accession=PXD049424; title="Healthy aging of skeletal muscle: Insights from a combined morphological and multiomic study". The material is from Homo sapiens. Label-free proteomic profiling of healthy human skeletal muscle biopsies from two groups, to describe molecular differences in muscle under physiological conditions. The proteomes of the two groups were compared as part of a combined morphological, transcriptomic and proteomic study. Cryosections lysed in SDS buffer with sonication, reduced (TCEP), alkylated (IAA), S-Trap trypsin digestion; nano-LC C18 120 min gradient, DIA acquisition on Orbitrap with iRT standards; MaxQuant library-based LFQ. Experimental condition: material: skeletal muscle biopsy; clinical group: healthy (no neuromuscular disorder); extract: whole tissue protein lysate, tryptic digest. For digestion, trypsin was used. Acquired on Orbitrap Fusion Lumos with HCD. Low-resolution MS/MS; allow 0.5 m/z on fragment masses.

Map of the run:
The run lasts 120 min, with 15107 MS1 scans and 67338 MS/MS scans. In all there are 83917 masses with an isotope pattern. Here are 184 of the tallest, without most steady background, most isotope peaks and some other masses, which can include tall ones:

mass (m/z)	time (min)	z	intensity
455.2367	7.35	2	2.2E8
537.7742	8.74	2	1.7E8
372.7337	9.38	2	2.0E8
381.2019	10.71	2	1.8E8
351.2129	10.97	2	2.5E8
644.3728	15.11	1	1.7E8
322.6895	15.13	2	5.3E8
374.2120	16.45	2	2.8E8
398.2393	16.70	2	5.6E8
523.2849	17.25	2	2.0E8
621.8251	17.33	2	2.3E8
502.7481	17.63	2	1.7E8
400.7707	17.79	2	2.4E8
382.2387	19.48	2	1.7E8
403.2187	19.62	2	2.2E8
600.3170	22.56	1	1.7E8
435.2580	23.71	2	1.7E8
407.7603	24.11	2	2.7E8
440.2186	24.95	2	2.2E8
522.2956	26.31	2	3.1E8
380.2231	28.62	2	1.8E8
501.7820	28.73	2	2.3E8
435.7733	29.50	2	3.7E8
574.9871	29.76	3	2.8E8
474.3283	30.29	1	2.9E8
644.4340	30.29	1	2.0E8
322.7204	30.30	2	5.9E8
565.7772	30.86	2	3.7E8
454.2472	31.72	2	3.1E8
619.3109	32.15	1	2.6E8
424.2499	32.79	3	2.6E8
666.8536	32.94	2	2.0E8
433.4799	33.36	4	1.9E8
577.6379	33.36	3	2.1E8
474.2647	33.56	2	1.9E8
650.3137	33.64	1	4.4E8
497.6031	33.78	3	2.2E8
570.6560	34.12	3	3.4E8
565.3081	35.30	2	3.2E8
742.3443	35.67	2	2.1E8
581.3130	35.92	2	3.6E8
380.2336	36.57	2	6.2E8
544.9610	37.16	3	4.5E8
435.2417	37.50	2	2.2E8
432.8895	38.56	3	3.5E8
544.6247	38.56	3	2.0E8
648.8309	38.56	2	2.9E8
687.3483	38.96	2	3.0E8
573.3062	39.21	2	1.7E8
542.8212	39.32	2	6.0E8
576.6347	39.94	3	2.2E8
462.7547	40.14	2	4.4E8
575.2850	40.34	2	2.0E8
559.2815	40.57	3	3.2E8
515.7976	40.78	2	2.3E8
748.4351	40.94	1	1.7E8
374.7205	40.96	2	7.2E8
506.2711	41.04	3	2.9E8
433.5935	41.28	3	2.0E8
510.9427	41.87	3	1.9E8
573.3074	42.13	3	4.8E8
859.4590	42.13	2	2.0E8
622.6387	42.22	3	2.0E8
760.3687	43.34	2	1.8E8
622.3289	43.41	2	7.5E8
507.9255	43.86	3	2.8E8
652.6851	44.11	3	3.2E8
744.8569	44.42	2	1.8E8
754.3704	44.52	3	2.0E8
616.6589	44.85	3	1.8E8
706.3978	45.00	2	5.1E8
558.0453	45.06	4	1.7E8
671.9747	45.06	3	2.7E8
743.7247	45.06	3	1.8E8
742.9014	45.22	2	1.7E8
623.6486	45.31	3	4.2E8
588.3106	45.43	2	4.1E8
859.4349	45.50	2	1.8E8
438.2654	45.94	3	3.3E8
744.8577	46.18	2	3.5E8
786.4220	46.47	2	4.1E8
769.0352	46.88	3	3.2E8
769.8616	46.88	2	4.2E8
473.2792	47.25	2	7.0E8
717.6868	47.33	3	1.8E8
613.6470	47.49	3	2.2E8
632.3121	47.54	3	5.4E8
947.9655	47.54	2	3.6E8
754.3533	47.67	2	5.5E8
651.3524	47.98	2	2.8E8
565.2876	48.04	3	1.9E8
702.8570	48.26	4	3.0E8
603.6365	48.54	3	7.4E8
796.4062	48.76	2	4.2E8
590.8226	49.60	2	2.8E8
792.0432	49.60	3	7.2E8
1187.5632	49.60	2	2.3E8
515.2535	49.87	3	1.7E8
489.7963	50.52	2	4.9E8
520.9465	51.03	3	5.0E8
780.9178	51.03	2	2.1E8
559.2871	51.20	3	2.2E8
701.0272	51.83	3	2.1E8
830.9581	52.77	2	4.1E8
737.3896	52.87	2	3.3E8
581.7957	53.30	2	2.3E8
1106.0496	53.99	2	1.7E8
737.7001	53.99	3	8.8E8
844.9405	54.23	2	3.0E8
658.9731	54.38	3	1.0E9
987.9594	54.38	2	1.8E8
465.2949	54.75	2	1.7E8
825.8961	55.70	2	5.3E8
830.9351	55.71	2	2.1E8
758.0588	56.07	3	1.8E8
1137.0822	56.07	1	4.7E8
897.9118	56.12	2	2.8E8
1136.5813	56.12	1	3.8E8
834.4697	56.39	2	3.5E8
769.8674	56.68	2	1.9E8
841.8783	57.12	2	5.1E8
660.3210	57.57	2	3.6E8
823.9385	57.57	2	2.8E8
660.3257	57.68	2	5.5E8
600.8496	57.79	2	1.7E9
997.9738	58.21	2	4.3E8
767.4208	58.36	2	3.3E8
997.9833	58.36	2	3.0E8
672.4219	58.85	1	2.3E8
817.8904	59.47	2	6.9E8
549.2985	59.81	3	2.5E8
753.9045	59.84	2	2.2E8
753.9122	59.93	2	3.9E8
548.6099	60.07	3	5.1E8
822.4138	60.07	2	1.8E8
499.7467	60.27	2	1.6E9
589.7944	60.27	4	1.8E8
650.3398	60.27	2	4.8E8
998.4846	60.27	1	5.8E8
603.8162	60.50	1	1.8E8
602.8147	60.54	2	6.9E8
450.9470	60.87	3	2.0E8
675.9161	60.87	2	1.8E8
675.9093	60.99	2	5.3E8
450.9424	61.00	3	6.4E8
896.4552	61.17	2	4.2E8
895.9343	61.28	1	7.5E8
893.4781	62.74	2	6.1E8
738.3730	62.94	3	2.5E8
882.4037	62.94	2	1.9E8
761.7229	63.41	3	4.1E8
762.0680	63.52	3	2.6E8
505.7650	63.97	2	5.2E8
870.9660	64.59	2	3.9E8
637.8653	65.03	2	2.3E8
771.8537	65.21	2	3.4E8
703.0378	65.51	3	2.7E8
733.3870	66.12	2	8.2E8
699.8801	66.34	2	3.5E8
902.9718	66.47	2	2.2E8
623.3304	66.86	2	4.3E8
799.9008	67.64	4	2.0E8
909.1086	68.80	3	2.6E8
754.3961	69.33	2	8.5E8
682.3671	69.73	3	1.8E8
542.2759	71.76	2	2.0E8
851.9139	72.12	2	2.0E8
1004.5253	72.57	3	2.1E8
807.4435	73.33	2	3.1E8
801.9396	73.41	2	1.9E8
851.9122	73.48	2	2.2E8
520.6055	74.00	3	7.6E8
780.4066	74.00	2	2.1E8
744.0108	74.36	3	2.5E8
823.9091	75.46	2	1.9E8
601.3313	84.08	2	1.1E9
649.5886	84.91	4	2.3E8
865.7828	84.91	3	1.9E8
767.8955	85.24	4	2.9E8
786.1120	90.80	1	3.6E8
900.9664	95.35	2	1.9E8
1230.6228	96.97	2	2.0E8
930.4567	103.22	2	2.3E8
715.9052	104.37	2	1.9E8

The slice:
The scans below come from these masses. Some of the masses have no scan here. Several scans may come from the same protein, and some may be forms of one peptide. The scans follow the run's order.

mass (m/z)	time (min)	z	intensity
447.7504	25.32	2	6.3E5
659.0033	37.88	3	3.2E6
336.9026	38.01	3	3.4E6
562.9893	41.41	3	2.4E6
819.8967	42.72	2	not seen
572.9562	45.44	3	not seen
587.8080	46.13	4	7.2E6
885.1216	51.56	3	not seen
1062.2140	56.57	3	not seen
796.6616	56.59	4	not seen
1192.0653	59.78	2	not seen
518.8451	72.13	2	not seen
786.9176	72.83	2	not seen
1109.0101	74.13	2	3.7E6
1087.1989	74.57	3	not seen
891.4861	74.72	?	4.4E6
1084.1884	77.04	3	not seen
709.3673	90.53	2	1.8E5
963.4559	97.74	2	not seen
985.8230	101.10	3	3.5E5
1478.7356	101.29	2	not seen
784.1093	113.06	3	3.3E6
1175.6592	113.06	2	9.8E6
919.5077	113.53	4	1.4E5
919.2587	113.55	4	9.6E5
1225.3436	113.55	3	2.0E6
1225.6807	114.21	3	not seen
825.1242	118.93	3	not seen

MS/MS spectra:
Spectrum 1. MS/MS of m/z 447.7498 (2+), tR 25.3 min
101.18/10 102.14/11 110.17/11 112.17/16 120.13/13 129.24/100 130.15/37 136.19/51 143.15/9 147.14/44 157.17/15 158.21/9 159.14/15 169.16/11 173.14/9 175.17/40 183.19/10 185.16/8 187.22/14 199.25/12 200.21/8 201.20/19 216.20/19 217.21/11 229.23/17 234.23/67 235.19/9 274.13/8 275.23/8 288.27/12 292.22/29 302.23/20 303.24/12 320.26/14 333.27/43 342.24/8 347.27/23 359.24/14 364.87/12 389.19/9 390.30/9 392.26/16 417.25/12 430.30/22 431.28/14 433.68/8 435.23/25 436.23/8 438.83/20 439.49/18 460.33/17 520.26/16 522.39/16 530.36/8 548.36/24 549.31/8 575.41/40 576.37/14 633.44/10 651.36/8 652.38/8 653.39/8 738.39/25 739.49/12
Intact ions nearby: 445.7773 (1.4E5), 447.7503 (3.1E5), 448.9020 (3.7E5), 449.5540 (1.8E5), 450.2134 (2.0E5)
Ion assignments: a1 or y1-H2O at 129.24, Imm-Y at 136.19, y1 at 147.14, b1 at 157.17, y2-H2O at 216.20, y2 at 234.23, y5²⁺ at 288.27, a2 at 292.22, b2-H2O at 302.23, b2 at 320.26, y3 at 347.27, b3-H2O at 417.25, b3 at 435.23, b3 iso1 at 436.23, precursor-H2O²⁺ at 438.83, y4 at 460.33, b4 at 548.36, b4 iso1 at 549.31, y5 at 575.41, y5 iso1 at 576.37, y6 at 738.39, y6 iso1 at 739.49
Plausible peptides:
1. (fo)-KYDIISK (85%)
2. K(fo)YDIISK (5%)
Too few site-determining ions to place the modification firmly.
Source protein: Titin (TTN, Q8WZ42)

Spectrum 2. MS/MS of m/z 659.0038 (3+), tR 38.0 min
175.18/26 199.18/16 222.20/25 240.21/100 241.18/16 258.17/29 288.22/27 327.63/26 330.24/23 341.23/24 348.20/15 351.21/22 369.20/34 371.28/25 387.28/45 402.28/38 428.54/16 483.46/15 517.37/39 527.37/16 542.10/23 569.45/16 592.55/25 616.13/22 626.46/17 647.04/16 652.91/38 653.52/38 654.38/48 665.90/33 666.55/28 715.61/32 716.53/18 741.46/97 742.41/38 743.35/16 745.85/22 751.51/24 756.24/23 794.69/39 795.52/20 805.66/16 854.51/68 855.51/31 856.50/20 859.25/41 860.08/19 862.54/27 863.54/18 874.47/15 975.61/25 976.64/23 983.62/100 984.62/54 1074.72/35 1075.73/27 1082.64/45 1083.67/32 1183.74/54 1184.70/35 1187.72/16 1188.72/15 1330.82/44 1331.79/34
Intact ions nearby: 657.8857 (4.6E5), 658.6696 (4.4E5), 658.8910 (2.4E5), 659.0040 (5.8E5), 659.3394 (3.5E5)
Ion assignments: y1 at 175.18, b2-H2O at 240.21, b2 at 258.17, y2 at 288.22, y6²⁺ at 371.28, b3 at 387.28, y3 at 402.28, y8-H2O²⁺ at 483.46, y4 at 517.37, b5-H2O at 527.37, y9²⁺ at 542.10, y10²⁺ at 592.55, y16³⁺ at 616.13, b6-H2O at 626.46, precursor-H2O³⁺ at 652.91, y5 at 654.38, y11²⁺ at 665.90, y12²⁺ at 715.61, y6 at 741.46, y6 iso1 at 742.41, y14²⁺ at 794.69, y7 at 854.51, y7 iso1 at 855.51, y15²⁺ at 859.25, y8 at 983.62, y8 iso1 at 984.62, y9 at 1082.64, y9 iso1 at 1083.67, y10 at 1183.74, y10 iso1 at 1184.70, y11 at 1330.82, y11 iso1 at 1331.79
Plausible peptides:
1. EKESAVFTVELSHDNIR via the M+1 peak (99%)
Source protein: Titin (TTN, Q8WZ42)

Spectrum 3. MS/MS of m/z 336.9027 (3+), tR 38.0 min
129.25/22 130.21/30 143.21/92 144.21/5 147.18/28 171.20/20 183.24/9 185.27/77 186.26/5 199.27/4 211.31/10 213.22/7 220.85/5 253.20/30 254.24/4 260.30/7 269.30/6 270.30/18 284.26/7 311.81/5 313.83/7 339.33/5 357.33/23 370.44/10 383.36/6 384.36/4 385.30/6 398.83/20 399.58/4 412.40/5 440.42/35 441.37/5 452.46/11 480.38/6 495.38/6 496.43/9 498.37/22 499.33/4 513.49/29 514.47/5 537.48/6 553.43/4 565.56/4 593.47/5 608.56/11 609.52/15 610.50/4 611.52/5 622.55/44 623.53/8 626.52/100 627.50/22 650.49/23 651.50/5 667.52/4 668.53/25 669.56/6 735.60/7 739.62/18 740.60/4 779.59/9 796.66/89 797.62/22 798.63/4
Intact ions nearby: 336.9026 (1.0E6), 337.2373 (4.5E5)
Ion assignments: y1-H2O at 129.25, y1-NH3 at 130.21, y1 at 147.18, b4-H2O²⁺ at 183.24, a2 at 185.27, b2 at 213.22, y2 at 260.30, b3 at 270.30, y5²⁺ at 313.83, y3-H2O at 339.33, y3 at 357.33, y6²⁺ at 370.44, b4 at 383.36, y7²⁺ at 398.83, b5 at 496.43, y4 at 513.49, y4 iso1 at 514.47, y5-NH3 at 609.52, y5-NH3 iso1 at 610.50, y5 at 626.52, y5 iso1 at 627.50, y6 at 739.62, y6 iso1 at 740.60, y7-NH3 at 779.59, y7 at 796.66, y7 iso1 at 797.62
Plausible peptides:
1. VIGLLRPLK (99%)
Source protein: Titin (TTN, Q8WZ42)

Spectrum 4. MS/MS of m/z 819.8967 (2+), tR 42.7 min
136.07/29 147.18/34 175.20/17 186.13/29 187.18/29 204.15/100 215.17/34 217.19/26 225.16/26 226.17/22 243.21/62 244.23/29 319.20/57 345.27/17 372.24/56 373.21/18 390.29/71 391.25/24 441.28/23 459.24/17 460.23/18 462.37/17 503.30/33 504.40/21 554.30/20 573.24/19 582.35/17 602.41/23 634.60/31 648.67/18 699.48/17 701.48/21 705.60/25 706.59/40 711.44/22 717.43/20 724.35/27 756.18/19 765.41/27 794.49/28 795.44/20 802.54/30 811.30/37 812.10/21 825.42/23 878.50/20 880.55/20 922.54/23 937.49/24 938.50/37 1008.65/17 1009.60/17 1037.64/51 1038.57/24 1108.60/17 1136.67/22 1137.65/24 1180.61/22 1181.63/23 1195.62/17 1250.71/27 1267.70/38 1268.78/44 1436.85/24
Ion assignments: Imm-Y at 136.07, y1 at 147.18, y2-H2O at 186.13, y2 at 204.15, a2 at 215.17, b2-H2O at 225.16, b2 at 243.21, y3 at 319.20, b3 at 372.24, y4 at 390.29, y4 iso1 at 391.25, b4-H2O at 441.28, b4 at 459.24, y5 at 503.30, y6 at 602.41, y12²⁺ at 634.60, y7 at 717.43, precursor-H2O²⁺ at 811.30, y8 at 880.55, b8 at 922.54, y9 at 1008.65, b9 at 1037.64, b9 iso1 at 1038.57, a10 at 1108.60, b10 at 1136.67, y11 at 1180.61, y12 at 1267.70
Plausible peptides:
1. (fo)-TLESGDKYDVIADGK (90%)
Source protein: Titin (TTN, Q8WZ42)

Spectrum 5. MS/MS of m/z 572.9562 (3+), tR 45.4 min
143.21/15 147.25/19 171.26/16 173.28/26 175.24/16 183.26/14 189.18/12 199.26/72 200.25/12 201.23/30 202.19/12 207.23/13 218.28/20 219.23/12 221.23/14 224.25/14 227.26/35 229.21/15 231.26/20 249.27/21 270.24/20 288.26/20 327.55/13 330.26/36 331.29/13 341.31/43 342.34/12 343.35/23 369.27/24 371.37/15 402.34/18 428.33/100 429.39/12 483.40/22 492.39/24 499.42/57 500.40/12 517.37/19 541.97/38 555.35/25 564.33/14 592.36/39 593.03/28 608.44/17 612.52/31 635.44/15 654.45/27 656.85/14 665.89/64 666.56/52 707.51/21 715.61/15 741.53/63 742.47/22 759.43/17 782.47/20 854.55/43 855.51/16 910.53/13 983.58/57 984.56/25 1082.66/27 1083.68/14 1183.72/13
Ion assignments: y1 at 175.24, a2 at 189.18, b3-H2O or y2-H2O at 270.24, y2 at 288.26, b4-H2O at 369.27, y6²⁺ at 371.37, y3 at 402.34, y8²⁺ at 492.39, y4 at 517.37, y9²⁺ at 541.97, y10²⁺ at 592.36, b6 at 635.44, y5 at 654.45, y11²⁺ at 665.89, y12²⁺ or b13²⁺ at 715.61, y6 at 741.53, y6 iso1 at 742.47, y7 at 854.55, y7 iso1 at 855.51, y8 at 983.58, y8 iso1 at 984.56, y9 at 1082.66, y9 iso1 at 1083.68, y10 at 1183.72
Plausible peptides:
1. ESAVFTVELSHDNIR (99%)
Source protein: Titin (TTN, Q8WZ42)

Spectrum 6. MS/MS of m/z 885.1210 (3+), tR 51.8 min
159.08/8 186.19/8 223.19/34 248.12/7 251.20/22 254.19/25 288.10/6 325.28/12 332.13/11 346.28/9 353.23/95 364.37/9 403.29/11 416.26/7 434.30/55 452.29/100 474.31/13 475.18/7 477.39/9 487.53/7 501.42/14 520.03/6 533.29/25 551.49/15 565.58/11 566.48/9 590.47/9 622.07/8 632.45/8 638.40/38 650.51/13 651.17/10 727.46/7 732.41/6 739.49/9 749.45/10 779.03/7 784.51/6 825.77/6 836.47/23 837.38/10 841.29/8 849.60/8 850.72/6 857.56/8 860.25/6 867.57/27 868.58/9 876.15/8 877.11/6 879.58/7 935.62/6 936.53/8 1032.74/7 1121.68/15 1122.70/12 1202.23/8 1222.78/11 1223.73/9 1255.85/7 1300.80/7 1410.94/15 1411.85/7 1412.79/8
Ion assignments: a2 at 223.19, b2 at 251.20, y3 at 332.13, b3-H2O at 346.28, b3 or b6²⁺ at 364.37, y4 at 403.29, b11³⁺ at 434.30, y5 at 474.31, b4 at 477.39, b8²⁺ at 501.42, b9²⁺ at 565.58, b5 at 590.47, b10²⁺ at 622.07, b11²⁺ at 650.51, b6 at 727.46, y7-NH3 at 732.41, y7 at 749.45, y8 at 836.47, y8 iso1 at 837.38, y9 at 935.62, y11 at 1121.68, y11 iso1 at 1122.70, y12 at 1222.78, y12 iso1 at 1223.73, b12-H2O at 1412.79
Plausible peptides:
1. HILILHNC(cam)QLGMTGEVSFQAANAK via the M+1 peak (90%)
Source protein: Titin (TTN, Q8WZ42)

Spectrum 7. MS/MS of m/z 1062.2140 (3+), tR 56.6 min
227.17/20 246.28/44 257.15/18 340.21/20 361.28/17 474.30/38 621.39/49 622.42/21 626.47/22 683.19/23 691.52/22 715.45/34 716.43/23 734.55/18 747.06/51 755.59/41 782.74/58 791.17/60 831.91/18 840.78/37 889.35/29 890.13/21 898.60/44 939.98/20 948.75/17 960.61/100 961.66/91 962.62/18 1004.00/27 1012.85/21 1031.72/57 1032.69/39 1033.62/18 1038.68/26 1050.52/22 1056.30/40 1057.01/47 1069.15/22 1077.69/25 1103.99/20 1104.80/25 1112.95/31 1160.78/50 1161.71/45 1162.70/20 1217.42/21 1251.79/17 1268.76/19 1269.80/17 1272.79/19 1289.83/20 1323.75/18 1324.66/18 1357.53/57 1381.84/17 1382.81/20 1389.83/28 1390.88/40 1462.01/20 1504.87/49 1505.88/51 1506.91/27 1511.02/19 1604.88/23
Ion assignments: y2 at 246.28, b3 at 257.15, y3 at 361.28, y4 at 474.30, y5 at 621.39, y5 iso1 at 622.42, b13²⁺ at 691.52, y6 at 734.55, b14-H2O²⁺ at 747.06, b16²⁺ at 840.78, b17²⁺ at 898.60, b18-H2O²⁺ at 939.98, y8 at 960.61, b19-H2O²⁺ at 1004.00, y9 at 1031.72, y9 iso1 at 1032.69, precursor-H2O³⁺ at 1056.30, b20²⁺ at 1077.69, b21²⁺ at 1112.95, y10 at 1160.78, b12 at 1268.76, b12 iso1 at 1269.80, y24²⁺ at 1357.53, b13 at 1381.84, y12 at 1389.83, y13 at 1504.87, y13 iso1 at 1505.88, b28-H2O²⁺ or b14 at 1511.02
Plausible peptides:
1. QGASKPSRPTEEIQ(deam)AVDTQEAPEIFLDVK (55%)
2. QGASKPSRPTEEIQAVDTQ(deam)EAPEIFLDVK (15%)
3. Q(deam)GASKPSRPTEEIQAVDTQEAPEIFLDVK (5%)
Too few site-determining ions to place the modification firmly.
Source protein: Titin (TTN, Q8WZ42), if the peptide is right

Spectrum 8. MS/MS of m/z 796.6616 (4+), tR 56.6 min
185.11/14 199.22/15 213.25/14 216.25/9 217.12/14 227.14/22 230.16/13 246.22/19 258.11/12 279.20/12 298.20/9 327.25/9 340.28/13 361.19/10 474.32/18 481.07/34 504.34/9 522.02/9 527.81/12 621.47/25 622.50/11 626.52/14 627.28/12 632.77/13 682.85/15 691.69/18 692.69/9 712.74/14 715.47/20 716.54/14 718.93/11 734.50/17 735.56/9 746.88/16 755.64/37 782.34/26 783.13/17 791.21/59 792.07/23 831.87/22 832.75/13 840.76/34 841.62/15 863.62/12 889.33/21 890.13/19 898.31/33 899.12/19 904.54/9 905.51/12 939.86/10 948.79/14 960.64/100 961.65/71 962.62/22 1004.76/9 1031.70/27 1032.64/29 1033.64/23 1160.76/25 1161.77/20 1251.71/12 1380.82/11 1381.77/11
Ion assignments: y2 at 246.22, b4-NH3 at 327.25, y3 at 361.19, y4 at 474.32, y8²⁺ at 481.07, b14³⁺ at 504.34, y5 at 621.47, y5 iso1 at 622.50, b13²⁺ at 691.69, y6 at 734.50, y6 iso1 at 735.56, b14²⁺ at 755.64, b15²⁺ at 791.21, b16²⁺ at 840.76, y7 at 863.62, b17²⁺ at 898.31, b18²⁺ at 948.79, y8 at 960.64, y8 iso1 at 961.65, y9 at 1031.70, y10 at 1160.76, y10 iso1 at 1161.77, b12-NH3 at 1251.71
Plausible peptides:
1. QGASKPSRPTEEIQAVDTQEAPEIFLDVK (99%)
Source protein: Titin (TTN, Q8WZ42)

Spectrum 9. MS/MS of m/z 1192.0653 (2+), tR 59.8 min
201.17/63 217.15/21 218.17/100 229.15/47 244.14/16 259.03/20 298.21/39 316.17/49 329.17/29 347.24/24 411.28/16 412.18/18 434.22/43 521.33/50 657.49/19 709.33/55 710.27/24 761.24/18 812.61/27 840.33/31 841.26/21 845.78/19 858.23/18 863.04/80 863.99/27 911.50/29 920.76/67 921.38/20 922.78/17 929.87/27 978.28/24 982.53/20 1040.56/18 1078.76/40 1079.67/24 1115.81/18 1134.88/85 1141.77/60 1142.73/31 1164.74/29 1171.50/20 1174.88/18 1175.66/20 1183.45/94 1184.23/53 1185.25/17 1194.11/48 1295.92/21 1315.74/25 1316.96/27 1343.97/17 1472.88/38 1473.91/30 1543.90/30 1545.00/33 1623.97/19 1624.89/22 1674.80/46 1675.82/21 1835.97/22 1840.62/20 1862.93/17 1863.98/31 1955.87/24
Ion assignments: a2 at 201.17, y2 at 218.17, b2 at 229.15, b3-H2O at 298.21, b3 at 316.17, y3-H2O at 329.17, y3 at 347.24, b4-H2O at 411.28, y4 at 434.22, y5 at 521.33, y7 at 709.33, y7 iso1 at 710.27, y15²⁺ at 812.61, y8 at 840.33, y8 iso1 at 841.26, y16²⁺ at 863.04, y9 at 911.50, y17²⁺ at 920.76, y18²⁺ at 978.28, y10 at 1040.56, y21²⁺ at 1134.88, precursor-H2O²⁺ at 1183.45, a12 at 1315.74, b13 at 1472.88, b13 iso1 at 1473.91, b14 at 1543.90, b14 iso1 at 1545.00, y15 at 1623.97, y15 iso1 at 1624.89, b15 at 1674.80, b15 iso1 at 1675.82, b17 at 1862.93
Plausible peptides:
1. DLSIDDTSQIRVEAMGMSSEAK (99%)
Source protein: Titin (TTN, Q8WZ42)

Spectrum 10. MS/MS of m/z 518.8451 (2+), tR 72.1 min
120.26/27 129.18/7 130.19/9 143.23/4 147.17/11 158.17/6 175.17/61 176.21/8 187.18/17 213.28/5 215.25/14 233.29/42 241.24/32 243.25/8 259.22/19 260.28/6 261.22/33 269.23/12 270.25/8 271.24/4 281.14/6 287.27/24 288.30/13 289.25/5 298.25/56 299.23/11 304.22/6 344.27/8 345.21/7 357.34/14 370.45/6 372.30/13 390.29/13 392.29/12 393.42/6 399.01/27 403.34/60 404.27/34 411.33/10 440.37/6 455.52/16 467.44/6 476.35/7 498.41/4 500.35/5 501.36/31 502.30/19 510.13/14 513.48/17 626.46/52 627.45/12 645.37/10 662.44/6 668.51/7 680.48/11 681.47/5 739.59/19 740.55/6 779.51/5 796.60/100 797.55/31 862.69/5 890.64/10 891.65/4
Against scan 3, the neutral mass is about 27.99 Da heavier. The peaks in common include that scan's y2, y3, y4, y5, y6, y6²⁺, y7 and y7²⁺. Moved by the same mass: scan 3's b2 to 241.24, b3 to 298.25, b4 to 411.33.
Ion assignments: y1-H2O at 129.18, y1-NH3 at 130.19, y1 at 147.17, a2 at 213.28, b2 at 241.24, y2-NH3 at 243.25, y2 at 260.28, b3 at 298.25, y3 at 357.34, y6²⁺ at 370.45, y7²⁺ at 399.01, b4 at 411.33, y8²⁺ at 455.52, precursor-H2O²⁺ at 510.13, y4 at 513.48, y5 at 626.46, y5 iso1 at 627.45, b6-H2O at 662.44, b6 at 680.48, b6 iso1 at 681.47, y6 at 739.59, y6 iso1 at 740.55, y7-NH3 at 779.51, y7 at 796.60, y7 iso1 at 797.55, a8 at 862.69, b8 at 890.64
Plausible peptides:
1. (fo)-VIGLLRPLK (85%)
Source protein: Titin (TTN, Q8WZ42)

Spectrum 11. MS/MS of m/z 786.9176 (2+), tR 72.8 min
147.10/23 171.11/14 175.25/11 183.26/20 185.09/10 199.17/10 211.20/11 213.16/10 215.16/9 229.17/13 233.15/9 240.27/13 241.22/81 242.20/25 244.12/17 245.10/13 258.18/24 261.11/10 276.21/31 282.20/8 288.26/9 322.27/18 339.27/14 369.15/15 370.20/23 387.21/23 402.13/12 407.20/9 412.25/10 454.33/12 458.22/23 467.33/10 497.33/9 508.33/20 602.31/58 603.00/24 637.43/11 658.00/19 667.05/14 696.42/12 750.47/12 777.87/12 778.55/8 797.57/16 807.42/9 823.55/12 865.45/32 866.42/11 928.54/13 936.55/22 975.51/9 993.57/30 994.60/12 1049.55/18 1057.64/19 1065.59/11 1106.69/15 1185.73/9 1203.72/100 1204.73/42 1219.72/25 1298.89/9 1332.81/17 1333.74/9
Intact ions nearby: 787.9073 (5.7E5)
Ion assignments: y1 at 147.10, a2 at 213.16, b2 at 241.22, y2-H2O at 258.18, y2 at 276.21, b3 at 370.20, y3 at 407.20, b4 at 467.33, y8²⁺ at 497.33, y4 at 508.33, y10²⁺ at 602.31, y5 at 637.43, y11²⁺ at 667.05, y6 at 750.47, precursor-H2O²⁺ at 777.87, b7 at 823.55, y7 at 865.45, y7 iso1 at 866.42, b8 at 936.55, y8-H2O at 975.51, y8 at 993.57, y8 iso1 at 994.60, b9 at 1065.59, y9 at 1106.69, y10 at 1203.72, y10 iso1 at 1204.73, y11 at 1332.81, y11 iso1 at 1333.74
Plausible peptides:
1. (fo)-IVEPLKDIETMEK (85%)
Source protein: Titin (TTN, Q8WZ42)

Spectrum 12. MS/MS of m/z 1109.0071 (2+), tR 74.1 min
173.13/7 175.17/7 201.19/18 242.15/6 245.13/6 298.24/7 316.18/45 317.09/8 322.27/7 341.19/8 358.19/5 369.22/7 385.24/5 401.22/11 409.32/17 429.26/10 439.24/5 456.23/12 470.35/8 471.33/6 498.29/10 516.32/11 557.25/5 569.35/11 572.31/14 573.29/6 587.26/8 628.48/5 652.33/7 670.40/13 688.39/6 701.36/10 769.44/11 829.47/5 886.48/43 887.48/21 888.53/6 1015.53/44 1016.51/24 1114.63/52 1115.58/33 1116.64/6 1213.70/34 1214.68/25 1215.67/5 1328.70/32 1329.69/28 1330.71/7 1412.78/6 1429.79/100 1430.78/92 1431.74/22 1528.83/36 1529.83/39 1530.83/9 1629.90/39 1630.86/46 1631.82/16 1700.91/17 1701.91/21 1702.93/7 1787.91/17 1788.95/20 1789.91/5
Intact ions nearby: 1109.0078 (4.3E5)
Ion assignments: a2 at 173.13, y1 at 175.17, b2 at 201.19, b3-H2O at 298.24, b3 at 316.18, y2 at 322.27, a4 at 401.22, y3 at 409.32, b4 at 429.26, b5-H2O at 498.29, b5 at 516.32, b6-H2O at 569.35, y4 at 572.31, y4 iso1 at 573.29, b6 at 587.26, b7-H2O at 670.40, b7 at 688.39, y5 at 701.36, b8-H2O at 769.44, y6 at 829.47, y7 at 886.48, y7 iso1 at 887.48, b9 at 888.53, y8 at 1015.53, y8 iso1 at 1016.51, y9 at 1114.63, y9 iso1 at 1115.58, y10 at 1213.70, y10 iso1 at 1214.68, y11 at 1328.70, y11 iso1 at 1329.69, b13 at 1330.71, y12-NH3 at 1412.78, y12 at 1429.79, y12 iso1 at 1430.78, y13 at 1528.83, y13 iso1 at 1529.83, y14 at 1629.90, y14 iso1 at 1630.86, y15 at 1700.91, y15 iso1 at 1701.91, y16 at 1787.91, y16 iso1 at 1788.95
Plausible peptides:
1. AEDLSATVTDVVEGQEYSFR via the M+1 peak (85%)
Source protein: Titin (TTN, Q8WZ42)

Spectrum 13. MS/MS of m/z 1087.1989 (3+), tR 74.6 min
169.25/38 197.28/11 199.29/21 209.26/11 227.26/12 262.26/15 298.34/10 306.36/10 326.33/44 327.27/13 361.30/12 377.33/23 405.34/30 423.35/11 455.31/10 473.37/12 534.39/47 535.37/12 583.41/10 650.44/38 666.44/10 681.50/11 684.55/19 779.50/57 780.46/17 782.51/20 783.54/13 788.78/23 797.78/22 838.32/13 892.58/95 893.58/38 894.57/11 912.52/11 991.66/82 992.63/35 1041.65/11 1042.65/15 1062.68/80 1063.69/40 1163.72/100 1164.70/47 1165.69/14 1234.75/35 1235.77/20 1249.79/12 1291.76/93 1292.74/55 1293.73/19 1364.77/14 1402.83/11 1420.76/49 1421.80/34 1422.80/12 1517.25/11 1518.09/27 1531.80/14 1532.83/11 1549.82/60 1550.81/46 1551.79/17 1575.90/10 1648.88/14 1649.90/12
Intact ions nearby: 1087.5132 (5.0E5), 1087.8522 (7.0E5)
Ion assignments: a2 at 199.29, b2-H2O at 209.26, b2 at 227.26, y2 at 262.26, b3-H2O at 306.36, y3 at 361.30, b4-H2O at 405.34, b4 at 423.35, y4-NH3 at 473.37, b5-H2O at 534.39, b5-H2O iso1 at 535.37, y5 at 650.44, b6-H2O at 681.50, y6 at 779.50, y6 iso1 at 780.46, b7-H2O at 782.51, b7-H2O iso1 at 783.54, b14-H2O²⁺ at 797.78, y7 at 892.58, y7 iso1 at 893.58, y8 at 991.66, y8 iso1 at 992.63, y9 at 1062.68, y9 iso1 at 1063.69, y10 at 1163.72, y10 iso1 at 1164.70, y11 at 1234.75, y11 iso1 at 1235.77, b11-H2O at 1249.79, y12 at 1291.76, y12 iso1 at 1292.74, b12-H2O at 1364.77, y13-H2O at 1402.83, y13 at 1420.76, y13 iso1 at 1421.80, y27²⁺ at 1517.25, y14-H2O at 1531.80, y14-H2O iso1 at 1532.83, y14 at 1549.82, y14 iso1 at 1550.81, y15 at 1648.88, y15 iso1 at 1649.90
Plausible peptides:
1. EPPVEFTKPLEDQTVEEGATAVLEC(cam)EVSR (99%)
Source protein: Titin (TTN, Q8WZ42)

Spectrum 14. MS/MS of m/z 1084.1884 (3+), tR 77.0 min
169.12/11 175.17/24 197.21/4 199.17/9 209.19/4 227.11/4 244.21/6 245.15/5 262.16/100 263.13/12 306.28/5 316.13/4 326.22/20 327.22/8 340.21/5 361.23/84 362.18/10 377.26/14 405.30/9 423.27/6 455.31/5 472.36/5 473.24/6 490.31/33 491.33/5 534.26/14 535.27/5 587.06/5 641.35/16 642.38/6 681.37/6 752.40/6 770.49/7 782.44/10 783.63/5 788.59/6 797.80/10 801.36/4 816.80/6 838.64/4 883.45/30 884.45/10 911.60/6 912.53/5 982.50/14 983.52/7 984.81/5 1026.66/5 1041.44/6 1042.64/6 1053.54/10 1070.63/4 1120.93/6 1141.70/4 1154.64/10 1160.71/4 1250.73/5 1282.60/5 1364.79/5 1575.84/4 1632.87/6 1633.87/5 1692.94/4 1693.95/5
Ion assignments: y1 at 175.17, a2 at 199.17, b2-H2O at 209.19, b2 at 227.11, y2-H2O at 244.21, y2 at 262.16, b3-H2O at 306.28, y3 at 361.23, y3 iso1 at 362.18, b4-H2O at 405.30, b4 at 423.27, y4-H2O at 472.36, y4-NH3 at 473.24, y4 at 490.31, y4 iso1 at 491.33, b5-H2O at 534.26, b5-H2O iso1 at 535.27, y5 at 641.35, y5 iso1 at 642.38, b6-H2O at 681.37, y6-H2O at 752.40, y6 at 770.49, b7-H2O at 782.44, b7-H2O iso1 at 783.63, b14-H2O²⁺ or b14-NH3²⁺ at 797.80, y7 at 883.45, y7 iso1 at 884.45, y8 at 982.50, y9 at 1053.54, y10 at 1154.64, b11-NH3 at 1250.73, y12 at 1282.60, b12-H2O at 1364.79, b15-H2O at 1692.94, b15-NH3 at 1693.95
Plausible peptides:
1. EPPVEFTKPLEDQTVEEGATAVLEC(triox)EVSR (40%)
Source protein: Titin (TTN, Q8WZ42), if the peptide is right

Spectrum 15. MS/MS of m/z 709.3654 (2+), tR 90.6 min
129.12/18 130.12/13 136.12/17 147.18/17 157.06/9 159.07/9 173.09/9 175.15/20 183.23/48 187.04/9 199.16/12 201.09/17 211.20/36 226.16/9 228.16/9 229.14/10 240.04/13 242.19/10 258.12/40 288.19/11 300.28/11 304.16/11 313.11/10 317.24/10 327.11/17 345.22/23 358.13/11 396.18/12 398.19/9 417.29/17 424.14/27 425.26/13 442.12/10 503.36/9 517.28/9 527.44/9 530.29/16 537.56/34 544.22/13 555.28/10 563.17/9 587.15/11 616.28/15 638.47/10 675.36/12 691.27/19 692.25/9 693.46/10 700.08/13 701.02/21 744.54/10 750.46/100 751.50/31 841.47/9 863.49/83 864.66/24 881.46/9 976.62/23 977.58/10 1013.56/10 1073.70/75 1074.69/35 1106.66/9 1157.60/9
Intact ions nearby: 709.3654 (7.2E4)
Ion assignments: Imm-Y at 136.12, y1-H2O at 157.06, a2 at 173.09, y1 at 175.15, b2-H2O at 183.23, b2 at 201.09, b3-H2O at 240.04, b3 at 258.12, y2 at 304.16, a4 at 317.24, b4-H2O at 327.11, b4 at 345.22, y3 at 417.29, b5-H2O at 424.14, b5 at 442.12, y4 at 530.29, y9²⁺ at 537.56, b6 at 555.28, y5 at 693.46, y6 at 750.46, y6 iso1 at 751.50, y7 at 863.49, y7 iso1 at 864.66, y8 at 976.62, y8 iso1 at 977.58, y9 at 1073.70, y9 iso1 at 1074.69
Plausible peptides:
1. (fo)-DGGSPILGYIIER (40%)
2. (fo)-DGGSPIIGYLIER (40%)
These differ only by I and L, which have the same mass.
Source protein: Titin (TTN, Q8WZ42)

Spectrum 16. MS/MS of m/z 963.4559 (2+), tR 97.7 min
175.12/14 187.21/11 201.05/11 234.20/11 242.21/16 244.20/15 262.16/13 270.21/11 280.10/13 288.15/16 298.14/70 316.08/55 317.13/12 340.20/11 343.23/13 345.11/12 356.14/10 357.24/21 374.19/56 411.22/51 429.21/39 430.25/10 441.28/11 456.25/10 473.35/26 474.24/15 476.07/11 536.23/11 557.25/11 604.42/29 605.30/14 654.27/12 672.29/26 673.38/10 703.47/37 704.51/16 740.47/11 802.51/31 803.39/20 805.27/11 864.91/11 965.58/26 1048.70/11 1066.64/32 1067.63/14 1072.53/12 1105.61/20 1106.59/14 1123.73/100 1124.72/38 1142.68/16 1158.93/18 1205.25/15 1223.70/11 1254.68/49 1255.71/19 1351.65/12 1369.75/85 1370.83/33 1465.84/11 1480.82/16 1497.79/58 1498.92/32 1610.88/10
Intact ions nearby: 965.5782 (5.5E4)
Ion assignments: y1 at 175.12, a2 at 187.21, a3 at 288.15, b3-H2O at 298.14, b3 at 316.08, y4-NH3 at 357.24, y4 at 374.19, b4-H2O at 411.22, b4 at 429.21, b4 iso1 at 430.25, y5-NH3 at 456.25, y5 at 473.35, b5 at 557.25, y6 at 604.42, y6 iso1 at 605.30, b6-H2O at 654.27, b6 at 672.29, b6 iso1 at 673.38, y7 at 703.47, y7 iso1 at 704.51, y8 at 802.51, b7 at 803.39, y9 at 965.58, y10-H2O at 1048.70, y10 at 1066.64, y10 iso1 at 1067.63, y11-H2O at 1105.61, y11-H2O iso1 at 1106.59, y11 at 1123.73, y11 iso1 at 1124.72, b11 at 1223.70, y12 at 1254.68, y12 iso1 at 1255.71, y13 at 1369.75, y13 iso1 at 1370.83, y14-NH3 at 1480.82, y14 at 1497.79, y14 iso1 at 1498.92, y15 at 1610.88
Plausible peptides:
1. (fo)-DATLQDMGTYVVMVGAAR (80%)
2. DAT(fo)LQDMGTYVVMVGAAR (10%)
Too few site-determining ions to place the modification firmly.
Source protein: Titin (TTN, Q8WZ42)

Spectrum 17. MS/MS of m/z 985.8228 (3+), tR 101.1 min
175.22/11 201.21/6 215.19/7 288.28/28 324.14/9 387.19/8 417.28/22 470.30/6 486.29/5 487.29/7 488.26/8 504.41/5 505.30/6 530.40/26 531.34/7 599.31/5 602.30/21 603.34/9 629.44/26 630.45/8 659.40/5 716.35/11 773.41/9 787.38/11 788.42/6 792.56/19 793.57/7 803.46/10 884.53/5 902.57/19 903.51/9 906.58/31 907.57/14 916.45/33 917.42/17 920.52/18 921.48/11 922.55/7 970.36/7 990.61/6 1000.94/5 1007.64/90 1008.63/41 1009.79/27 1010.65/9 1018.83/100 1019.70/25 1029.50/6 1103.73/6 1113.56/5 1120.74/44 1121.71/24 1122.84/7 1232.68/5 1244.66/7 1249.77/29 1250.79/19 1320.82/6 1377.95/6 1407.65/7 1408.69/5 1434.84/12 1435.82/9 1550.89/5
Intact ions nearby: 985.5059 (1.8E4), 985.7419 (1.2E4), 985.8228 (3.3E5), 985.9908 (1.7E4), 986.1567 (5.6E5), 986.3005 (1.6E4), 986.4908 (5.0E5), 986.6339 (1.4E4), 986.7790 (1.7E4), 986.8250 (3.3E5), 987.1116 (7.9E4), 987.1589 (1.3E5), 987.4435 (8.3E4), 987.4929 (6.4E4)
Ion assignments: y1 at 175.22, y2 at 288.28, y3 at 417.28, b5-H2O at 486.29, y4 at 530.40, y4 iso1 at 531.34, y5 at 629.44, y5 iso1 at 630.45, b7-H2O at 773.41, y6 at 792.56, y6 iso1 at 793.57, b8-H2O at 902.57, b8-H2O iso1 at 903.51, y7 at 906.58, y7 iso1 at 907.57, b8 at 920.52, y8-NH3 at 990.61, y8 at 1007.64, y8 iso1 at 1008.63, y18²⁺ at 1018.83, y9-NH3 at 1103.73, y9 at 1120.74, y9 iso1 at 1121.71, y10-NH3 at 1232.68, y10 at 1249.77, y10 iso1 at 1250.79, y11 at 1320.82, y12 at 1377.95, y13 at 1434.84, y13 iso1 at 1435.82
Plausible peptides:
1. FGVSLTWEPPEYDGGAEITNYVIELR (99%)
Source protein: Titin (TTN, Q8WZ42)

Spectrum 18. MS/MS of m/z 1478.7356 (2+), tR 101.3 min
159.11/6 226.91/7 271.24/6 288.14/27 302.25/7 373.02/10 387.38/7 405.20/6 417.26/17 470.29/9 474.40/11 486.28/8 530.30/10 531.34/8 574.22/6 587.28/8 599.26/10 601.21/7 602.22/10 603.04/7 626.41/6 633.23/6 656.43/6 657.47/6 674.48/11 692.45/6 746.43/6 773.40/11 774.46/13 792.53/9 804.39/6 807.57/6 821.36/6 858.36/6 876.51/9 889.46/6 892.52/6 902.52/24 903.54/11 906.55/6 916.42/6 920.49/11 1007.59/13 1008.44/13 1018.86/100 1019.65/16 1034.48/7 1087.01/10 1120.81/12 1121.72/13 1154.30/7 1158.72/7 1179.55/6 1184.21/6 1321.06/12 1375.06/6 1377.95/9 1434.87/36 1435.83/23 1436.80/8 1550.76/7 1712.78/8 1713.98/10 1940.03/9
Ion assignments: Imm-W at 159.11, y2-NH3 at 271.24, y2 at 288.14, b4-H2O at 373.02, y3 at 417.26, b5-H2O at 486.28, y4 at 530.30, b6-H2O at 587.28, b7-H2O at 773.40, y6-H2O or b7-NH3 at 774.46, y6 at 792.53, y7-NH3 at 889.46, a8 at 892.52, b8-H2O at 902.52, b8-H2O iso1 at 903.54, y7 at 906.55, b8 at 920.49, y8 at 1007.59, y18²⁺ at 1018.86, y9 at 1120.81, y12 at 1377.95, y13 at 1434.87, y13 iso1 at 1435.83, a14 at 1550.76, y15 at 1712.78
Plausible peptides:
1. FGVSLTWEPPEYDGGAEITNYVIELR via the M+1 peak (90%)
Source protein: Titin (TTN, Q8WZ42)

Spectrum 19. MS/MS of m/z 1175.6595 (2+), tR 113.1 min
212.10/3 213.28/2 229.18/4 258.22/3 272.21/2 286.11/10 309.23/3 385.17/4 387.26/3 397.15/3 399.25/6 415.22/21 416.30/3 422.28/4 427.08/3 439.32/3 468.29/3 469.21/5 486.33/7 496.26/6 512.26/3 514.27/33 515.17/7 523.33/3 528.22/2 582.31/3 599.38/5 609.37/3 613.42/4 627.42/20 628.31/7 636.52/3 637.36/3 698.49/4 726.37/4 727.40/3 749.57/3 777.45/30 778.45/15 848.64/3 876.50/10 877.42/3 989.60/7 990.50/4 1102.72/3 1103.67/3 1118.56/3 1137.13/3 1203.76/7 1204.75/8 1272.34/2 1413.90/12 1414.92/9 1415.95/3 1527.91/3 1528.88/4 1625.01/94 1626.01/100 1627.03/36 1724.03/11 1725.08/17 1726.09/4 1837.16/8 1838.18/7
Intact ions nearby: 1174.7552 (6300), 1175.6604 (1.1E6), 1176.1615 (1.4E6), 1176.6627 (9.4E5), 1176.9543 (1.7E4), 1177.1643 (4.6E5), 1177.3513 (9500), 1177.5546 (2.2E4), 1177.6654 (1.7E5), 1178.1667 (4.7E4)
Ion assignments: a3 at 258.22, y2 at 272.21, b3 at 286.11, a4 at 387.26, b4-H2O at 397.15, b4 at 415.22, b4 iso1 at 416.30, a5 at 486.33, b5-H2O at 496.26, b5 at 514.27, b5 iso1 at 515.17, a6 at 599.38, b6-H2O at 609.37, b6 at 627.42, b6 iso1 at 628.31, a7 at 698.49, b7 at 726.37, y7 at 777.45, y7 iso1 at 778.45, y8 at 876.50, y8 iso1 at 877.42, y9 at 989.60, y9 iso1 at 990.50, y10 at 1102.72, y11 at 1203.76, y13 at 1413.90, y13 iso1 at 1414.92, y14 at 1527.91, y15 at 1625.01, y15 iso1 at 1626.01, y16 at 1724.03, y17 at 1837.16, y17 iso1 at 1838.18
Plausible peptides:
1. DGLEVIVPNPITILVPSTGYPR (99%)
Source protein: Titin (TTN, Q8WZ42)

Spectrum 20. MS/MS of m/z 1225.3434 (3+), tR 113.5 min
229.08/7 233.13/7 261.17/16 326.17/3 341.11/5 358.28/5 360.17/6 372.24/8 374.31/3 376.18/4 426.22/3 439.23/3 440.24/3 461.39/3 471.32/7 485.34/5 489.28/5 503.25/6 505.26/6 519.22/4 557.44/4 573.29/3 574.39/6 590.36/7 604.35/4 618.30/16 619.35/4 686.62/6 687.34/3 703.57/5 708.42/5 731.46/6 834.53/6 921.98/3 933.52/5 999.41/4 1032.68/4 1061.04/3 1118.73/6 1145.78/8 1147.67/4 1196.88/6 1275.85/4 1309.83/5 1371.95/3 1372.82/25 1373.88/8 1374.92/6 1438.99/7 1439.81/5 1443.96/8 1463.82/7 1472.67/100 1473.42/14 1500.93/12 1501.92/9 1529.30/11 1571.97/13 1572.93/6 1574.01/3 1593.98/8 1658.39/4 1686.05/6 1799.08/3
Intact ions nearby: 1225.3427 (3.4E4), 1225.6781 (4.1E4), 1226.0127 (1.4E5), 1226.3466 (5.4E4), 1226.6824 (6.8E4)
Ion assignments: a2 at 233.13, y2 or b2 at 261.17, b3 at 360.17, y3 at 374.31, b4-H2O at 471.32, y4-H2O at 485.34, b4 at 489.28, y4 at 503.25, y5-NH3 at 557.44, y5 at 574.39, a5 at 590.36, b5 at 618.30, b5 iso1 at 619.35, b6 at 731.46, y7 at 834.53, y8 at 933.52, y9 at 1032.68, y21²⁺ at 1118.73, y10 at 1147.67, y22²⁺ at 1196.88, y12 at 1275.85, y24²⁺ at 1309.83, y13 at 1372.82, y13 iso1 at 1373.88, b12 at 1438.99, b12 iso1 at 1439.81, y14 at 1443.96, y27²⁺ at 1472.67, y28²⁺ at 1529.30, y16 at 1686.05, y17 at 1799.08
Plausible peptides:
1. LFVEEIPVEIIRPPQDILEAPGADVVFLAELNK (99%)
Source protein: Titin (TTN, Q8WZ42)

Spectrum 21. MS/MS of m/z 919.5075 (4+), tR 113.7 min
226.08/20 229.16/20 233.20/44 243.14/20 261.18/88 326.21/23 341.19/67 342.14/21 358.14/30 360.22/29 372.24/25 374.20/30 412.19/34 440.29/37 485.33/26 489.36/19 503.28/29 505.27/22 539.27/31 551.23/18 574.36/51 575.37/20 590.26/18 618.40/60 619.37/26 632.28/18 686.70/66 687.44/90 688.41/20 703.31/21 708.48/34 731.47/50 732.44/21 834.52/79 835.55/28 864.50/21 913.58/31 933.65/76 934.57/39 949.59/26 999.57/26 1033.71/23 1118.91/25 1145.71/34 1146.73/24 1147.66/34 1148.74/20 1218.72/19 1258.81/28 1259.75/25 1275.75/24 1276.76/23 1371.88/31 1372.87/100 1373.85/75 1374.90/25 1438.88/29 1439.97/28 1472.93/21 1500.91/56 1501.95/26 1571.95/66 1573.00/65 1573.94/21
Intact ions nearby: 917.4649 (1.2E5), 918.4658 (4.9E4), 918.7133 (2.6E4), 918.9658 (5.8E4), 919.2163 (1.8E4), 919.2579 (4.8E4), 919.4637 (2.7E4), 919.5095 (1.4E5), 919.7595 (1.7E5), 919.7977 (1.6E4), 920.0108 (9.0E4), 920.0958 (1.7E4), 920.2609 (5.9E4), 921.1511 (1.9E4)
Ion assignments: a2 at 233.20, y2 or b2 at 261.18, b3 at 360.22, y3 at 374.20, y4-H2O at 485.33, b4 at 489.36, y4 at 503.28, y5 at 574.36, y5 iso1 at 575.37, b5 at 618.40, b5 iso1 at 619.37, y6 at 687.44, y6 iso1 at 688.41, b6 at 731.47, b6 iso1 at 732.44, y7 at 834.52, y7 iso1 at 835.55, y8 at 933.65, y8 iso1 at 934.57, y21²⁺ at 1118.91, y10 at 1147.66, y10 iso1 at 1148.74, y11 at 1218.72, y12-NH3 at 1258.81, y12-NH3 iso1 at 1259.75, y12 at 1275.75, y12 iso1 at 1276.76, y13 at 1372.87, y13 iso1 at 1373.85, b12 at 1438.88, b12 iso1 at 1439.97
Plausible peptides:
1. LFVEEIPVEIIRPPQDILEAPGADVVFLAELNK via the M+1 peak (50%)
2. LFVEEIPVEIIR(cit)PPQDILEAPGADVVFLAELNK (30%)
3. LFVEEIPVEIIRPPQ(deam)DILEAPGADVVFLAELNK (5%)
Source protein: Titin (TTN, Q8WZ42)

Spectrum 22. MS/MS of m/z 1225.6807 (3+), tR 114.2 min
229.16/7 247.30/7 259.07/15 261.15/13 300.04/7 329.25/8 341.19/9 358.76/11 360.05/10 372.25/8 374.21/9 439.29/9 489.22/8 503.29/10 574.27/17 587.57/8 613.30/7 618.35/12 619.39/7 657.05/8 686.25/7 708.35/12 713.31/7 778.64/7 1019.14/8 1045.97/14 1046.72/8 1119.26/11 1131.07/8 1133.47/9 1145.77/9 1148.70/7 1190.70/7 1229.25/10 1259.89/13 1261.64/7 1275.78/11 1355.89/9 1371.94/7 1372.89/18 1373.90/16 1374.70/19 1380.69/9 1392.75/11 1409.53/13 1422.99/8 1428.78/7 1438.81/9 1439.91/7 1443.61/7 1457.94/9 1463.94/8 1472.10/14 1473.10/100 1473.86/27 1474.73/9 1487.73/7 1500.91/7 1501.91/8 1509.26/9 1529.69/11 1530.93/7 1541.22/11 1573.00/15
Ion assignments: y2 or b2 at 261.15, b3 at 360.05, y3 at 374.21, b4 at 489.22, y4 at 503.29, y5 at 574.27, b5 at 618.35, b6-H2O at 713.31, y12 at 1275.78, y13 at 1372.89, y13 iso1 at 1373.90, y25²⁺ at 1374.70, b12 at 1438.81, b12 iso1 at 1439.91, y14 at 1443.61, y15 at 1573.00
Plausible peptides:
1. LFVEEIPVEIIRPPQDILEAPGADVVFLAELNK via the M+1 peak (60%)
2. LFVEEIPVEIIRPPQ(deam)DILEAPGADVVFLAELNK (25%)
Deamidation and a 13C precursor both add about 1 Da.
Source protein: Titin (TTN, Q8WZ42)

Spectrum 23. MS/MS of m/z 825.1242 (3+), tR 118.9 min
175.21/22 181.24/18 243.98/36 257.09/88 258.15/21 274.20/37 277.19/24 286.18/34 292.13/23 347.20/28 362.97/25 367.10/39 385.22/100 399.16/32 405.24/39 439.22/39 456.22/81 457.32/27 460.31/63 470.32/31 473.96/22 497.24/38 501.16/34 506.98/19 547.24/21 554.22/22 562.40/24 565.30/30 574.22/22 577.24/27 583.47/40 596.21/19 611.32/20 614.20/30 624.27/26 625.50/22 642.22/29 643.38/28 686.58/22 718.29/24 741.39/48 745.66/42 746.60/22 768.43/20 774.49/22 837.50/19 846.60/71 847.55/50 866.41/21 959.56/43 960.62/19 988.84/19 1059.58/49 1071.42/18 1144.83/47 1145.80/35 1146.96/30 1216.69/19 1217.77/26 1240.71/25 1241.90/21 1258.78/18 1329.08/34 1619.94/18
Ion assignments: b2 at 257.09, y3 at 347.20, b3 at 385.22, b4-NH3 at 439.22, b4 at 456.22, b4 iso1 at 457.32, y4 at 460.31, b6-H2O at 624.27, b6 at 642.22, b7 at 741.39, y7 at 745.66, y7 iso1 at 746.60, b8-NH3 at 837.50, y8 at 846.60, y9 at 959.56, y9 iso1 at 960.62, y11 at 1144.83, y11 iso1 at 1145.80, b11 at 1216.69, y12-NH3 at 1240.71, y12-NH3 iso1 at 1241.90, y13 at 1329.08, y15 at 1619.94
Plausible peptides:
1. (fo)-LDQAGEVLYQALNAITTAILTVK (75%)
Source protein: Titin (TTN, Q8WZ42), if the peptide is right

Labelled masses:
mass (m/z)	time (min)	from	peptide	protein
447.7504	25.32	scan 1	(fo)-KYDIISK (site uncertain)	TTN
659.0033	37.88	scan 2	EKESAVFTVELSHDNIR via the M+1 peak	TTN
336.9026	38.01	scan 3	VIGLLRPLK	TTN
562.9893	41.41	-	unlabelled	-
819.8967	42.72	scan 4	(fo)-TLESGDKYDVIADGK	TTN
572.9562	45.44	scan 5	ESAVFTVELSHDNIR	TTN
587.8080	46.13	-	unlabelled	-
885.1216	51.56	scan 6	HILILHNC(cam)QLGMTGEVSFQAANAK via the M+1 peak	TTN
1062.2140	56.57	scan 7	QGASKPSRPTEEIQ(deam)AVDTQEAPEIFLDVK (uncertain)	TTN, if the peptide is right
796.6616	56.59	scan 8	QGASKPSRPTEEIQAVDTQEAPEIFLDVK	TTN
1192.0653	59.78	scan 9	DLSIDDTSQIRVEAMGMSSEAK	TTN
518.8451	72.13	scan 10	(fo)-VIGLLRPLK	TTN
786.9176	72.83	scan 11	(fo)-IVEPLKDIETMEK	TTN
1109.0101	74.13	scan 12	AEDLSATVTDVVEGQEYSFR via the M+1 peak	TTN
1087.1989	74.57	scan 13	EPPVEFTKPLEDQTVEEGATAVLEC(cam)EVSR	TTN
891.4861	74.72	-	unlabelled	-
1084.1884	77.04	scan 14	EPPVEFTKPLEDQTVEEGATAVLEC(triox)EVSR (only a guess)	TTN, if the peptide is right
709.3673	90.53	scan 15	(fo)-DGGSPILGYIIER (I or L uncertain)	TTN
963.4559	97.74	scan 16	(fo)-DATLQDMGTYVVMVGAAR (site uncertain)	TTN
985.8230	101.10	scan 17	FGVSLTWEPPEYDGGAEITNYVIELR	TTN
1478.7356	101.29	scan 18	FGVSLTWEPPEYDGGAEITNYVIELR via the M+1 peak	TTN
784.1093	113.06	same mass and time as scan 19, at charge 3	DGLEVIVPNPITILVPSTGYPR	TTN
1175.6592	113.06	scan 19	DGLEVIVPNPITILVPSTGYPR	TTN
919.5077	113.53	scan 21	LFVEEIPVEIIRPPQDILEAPGADVVFLAELNK via the M+1 peak (modification uncertain)	TTN
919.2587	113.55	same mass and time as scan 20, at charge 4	LFVEEIPVEIIRPPQDILEAPGADVVFLAELNK	TTN
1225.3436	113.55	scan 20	LFVEEIPVEIIRPPQDILEAPGADVVFLAELNK	TTN
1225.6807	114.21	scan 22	LFVEEIPVEIIRPPQDILEAPGADVVFLAELNK via the M+1 peak (uncertain)	TTN
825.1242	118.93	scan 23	(fo)-LDQAGEVLYQALNAITTAILTVK (uncertain)	TTN, if the peptide is right

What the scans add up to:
- Scans 1, 2, 3, 4, 5, 6, 8, 9, 10, 11, 12, 13, 15, 16, 17, 18, 19, 20, 21 and 22: 16 peptides of Titin (TTN, Q8WZ42). These scans cover residues 12732-12755, 12869-12885, 12916-12937, 13122-13130, 13209-13237, 13345-13351, 13517-13531, 13539-13556, 13663-13675, 13832-13864, 14132-14157, 14172-14191, 14245-14257, 14329-14350 and 14594-14622 of its 34350 residues. Scans 7, 14 and 23 may belong here too.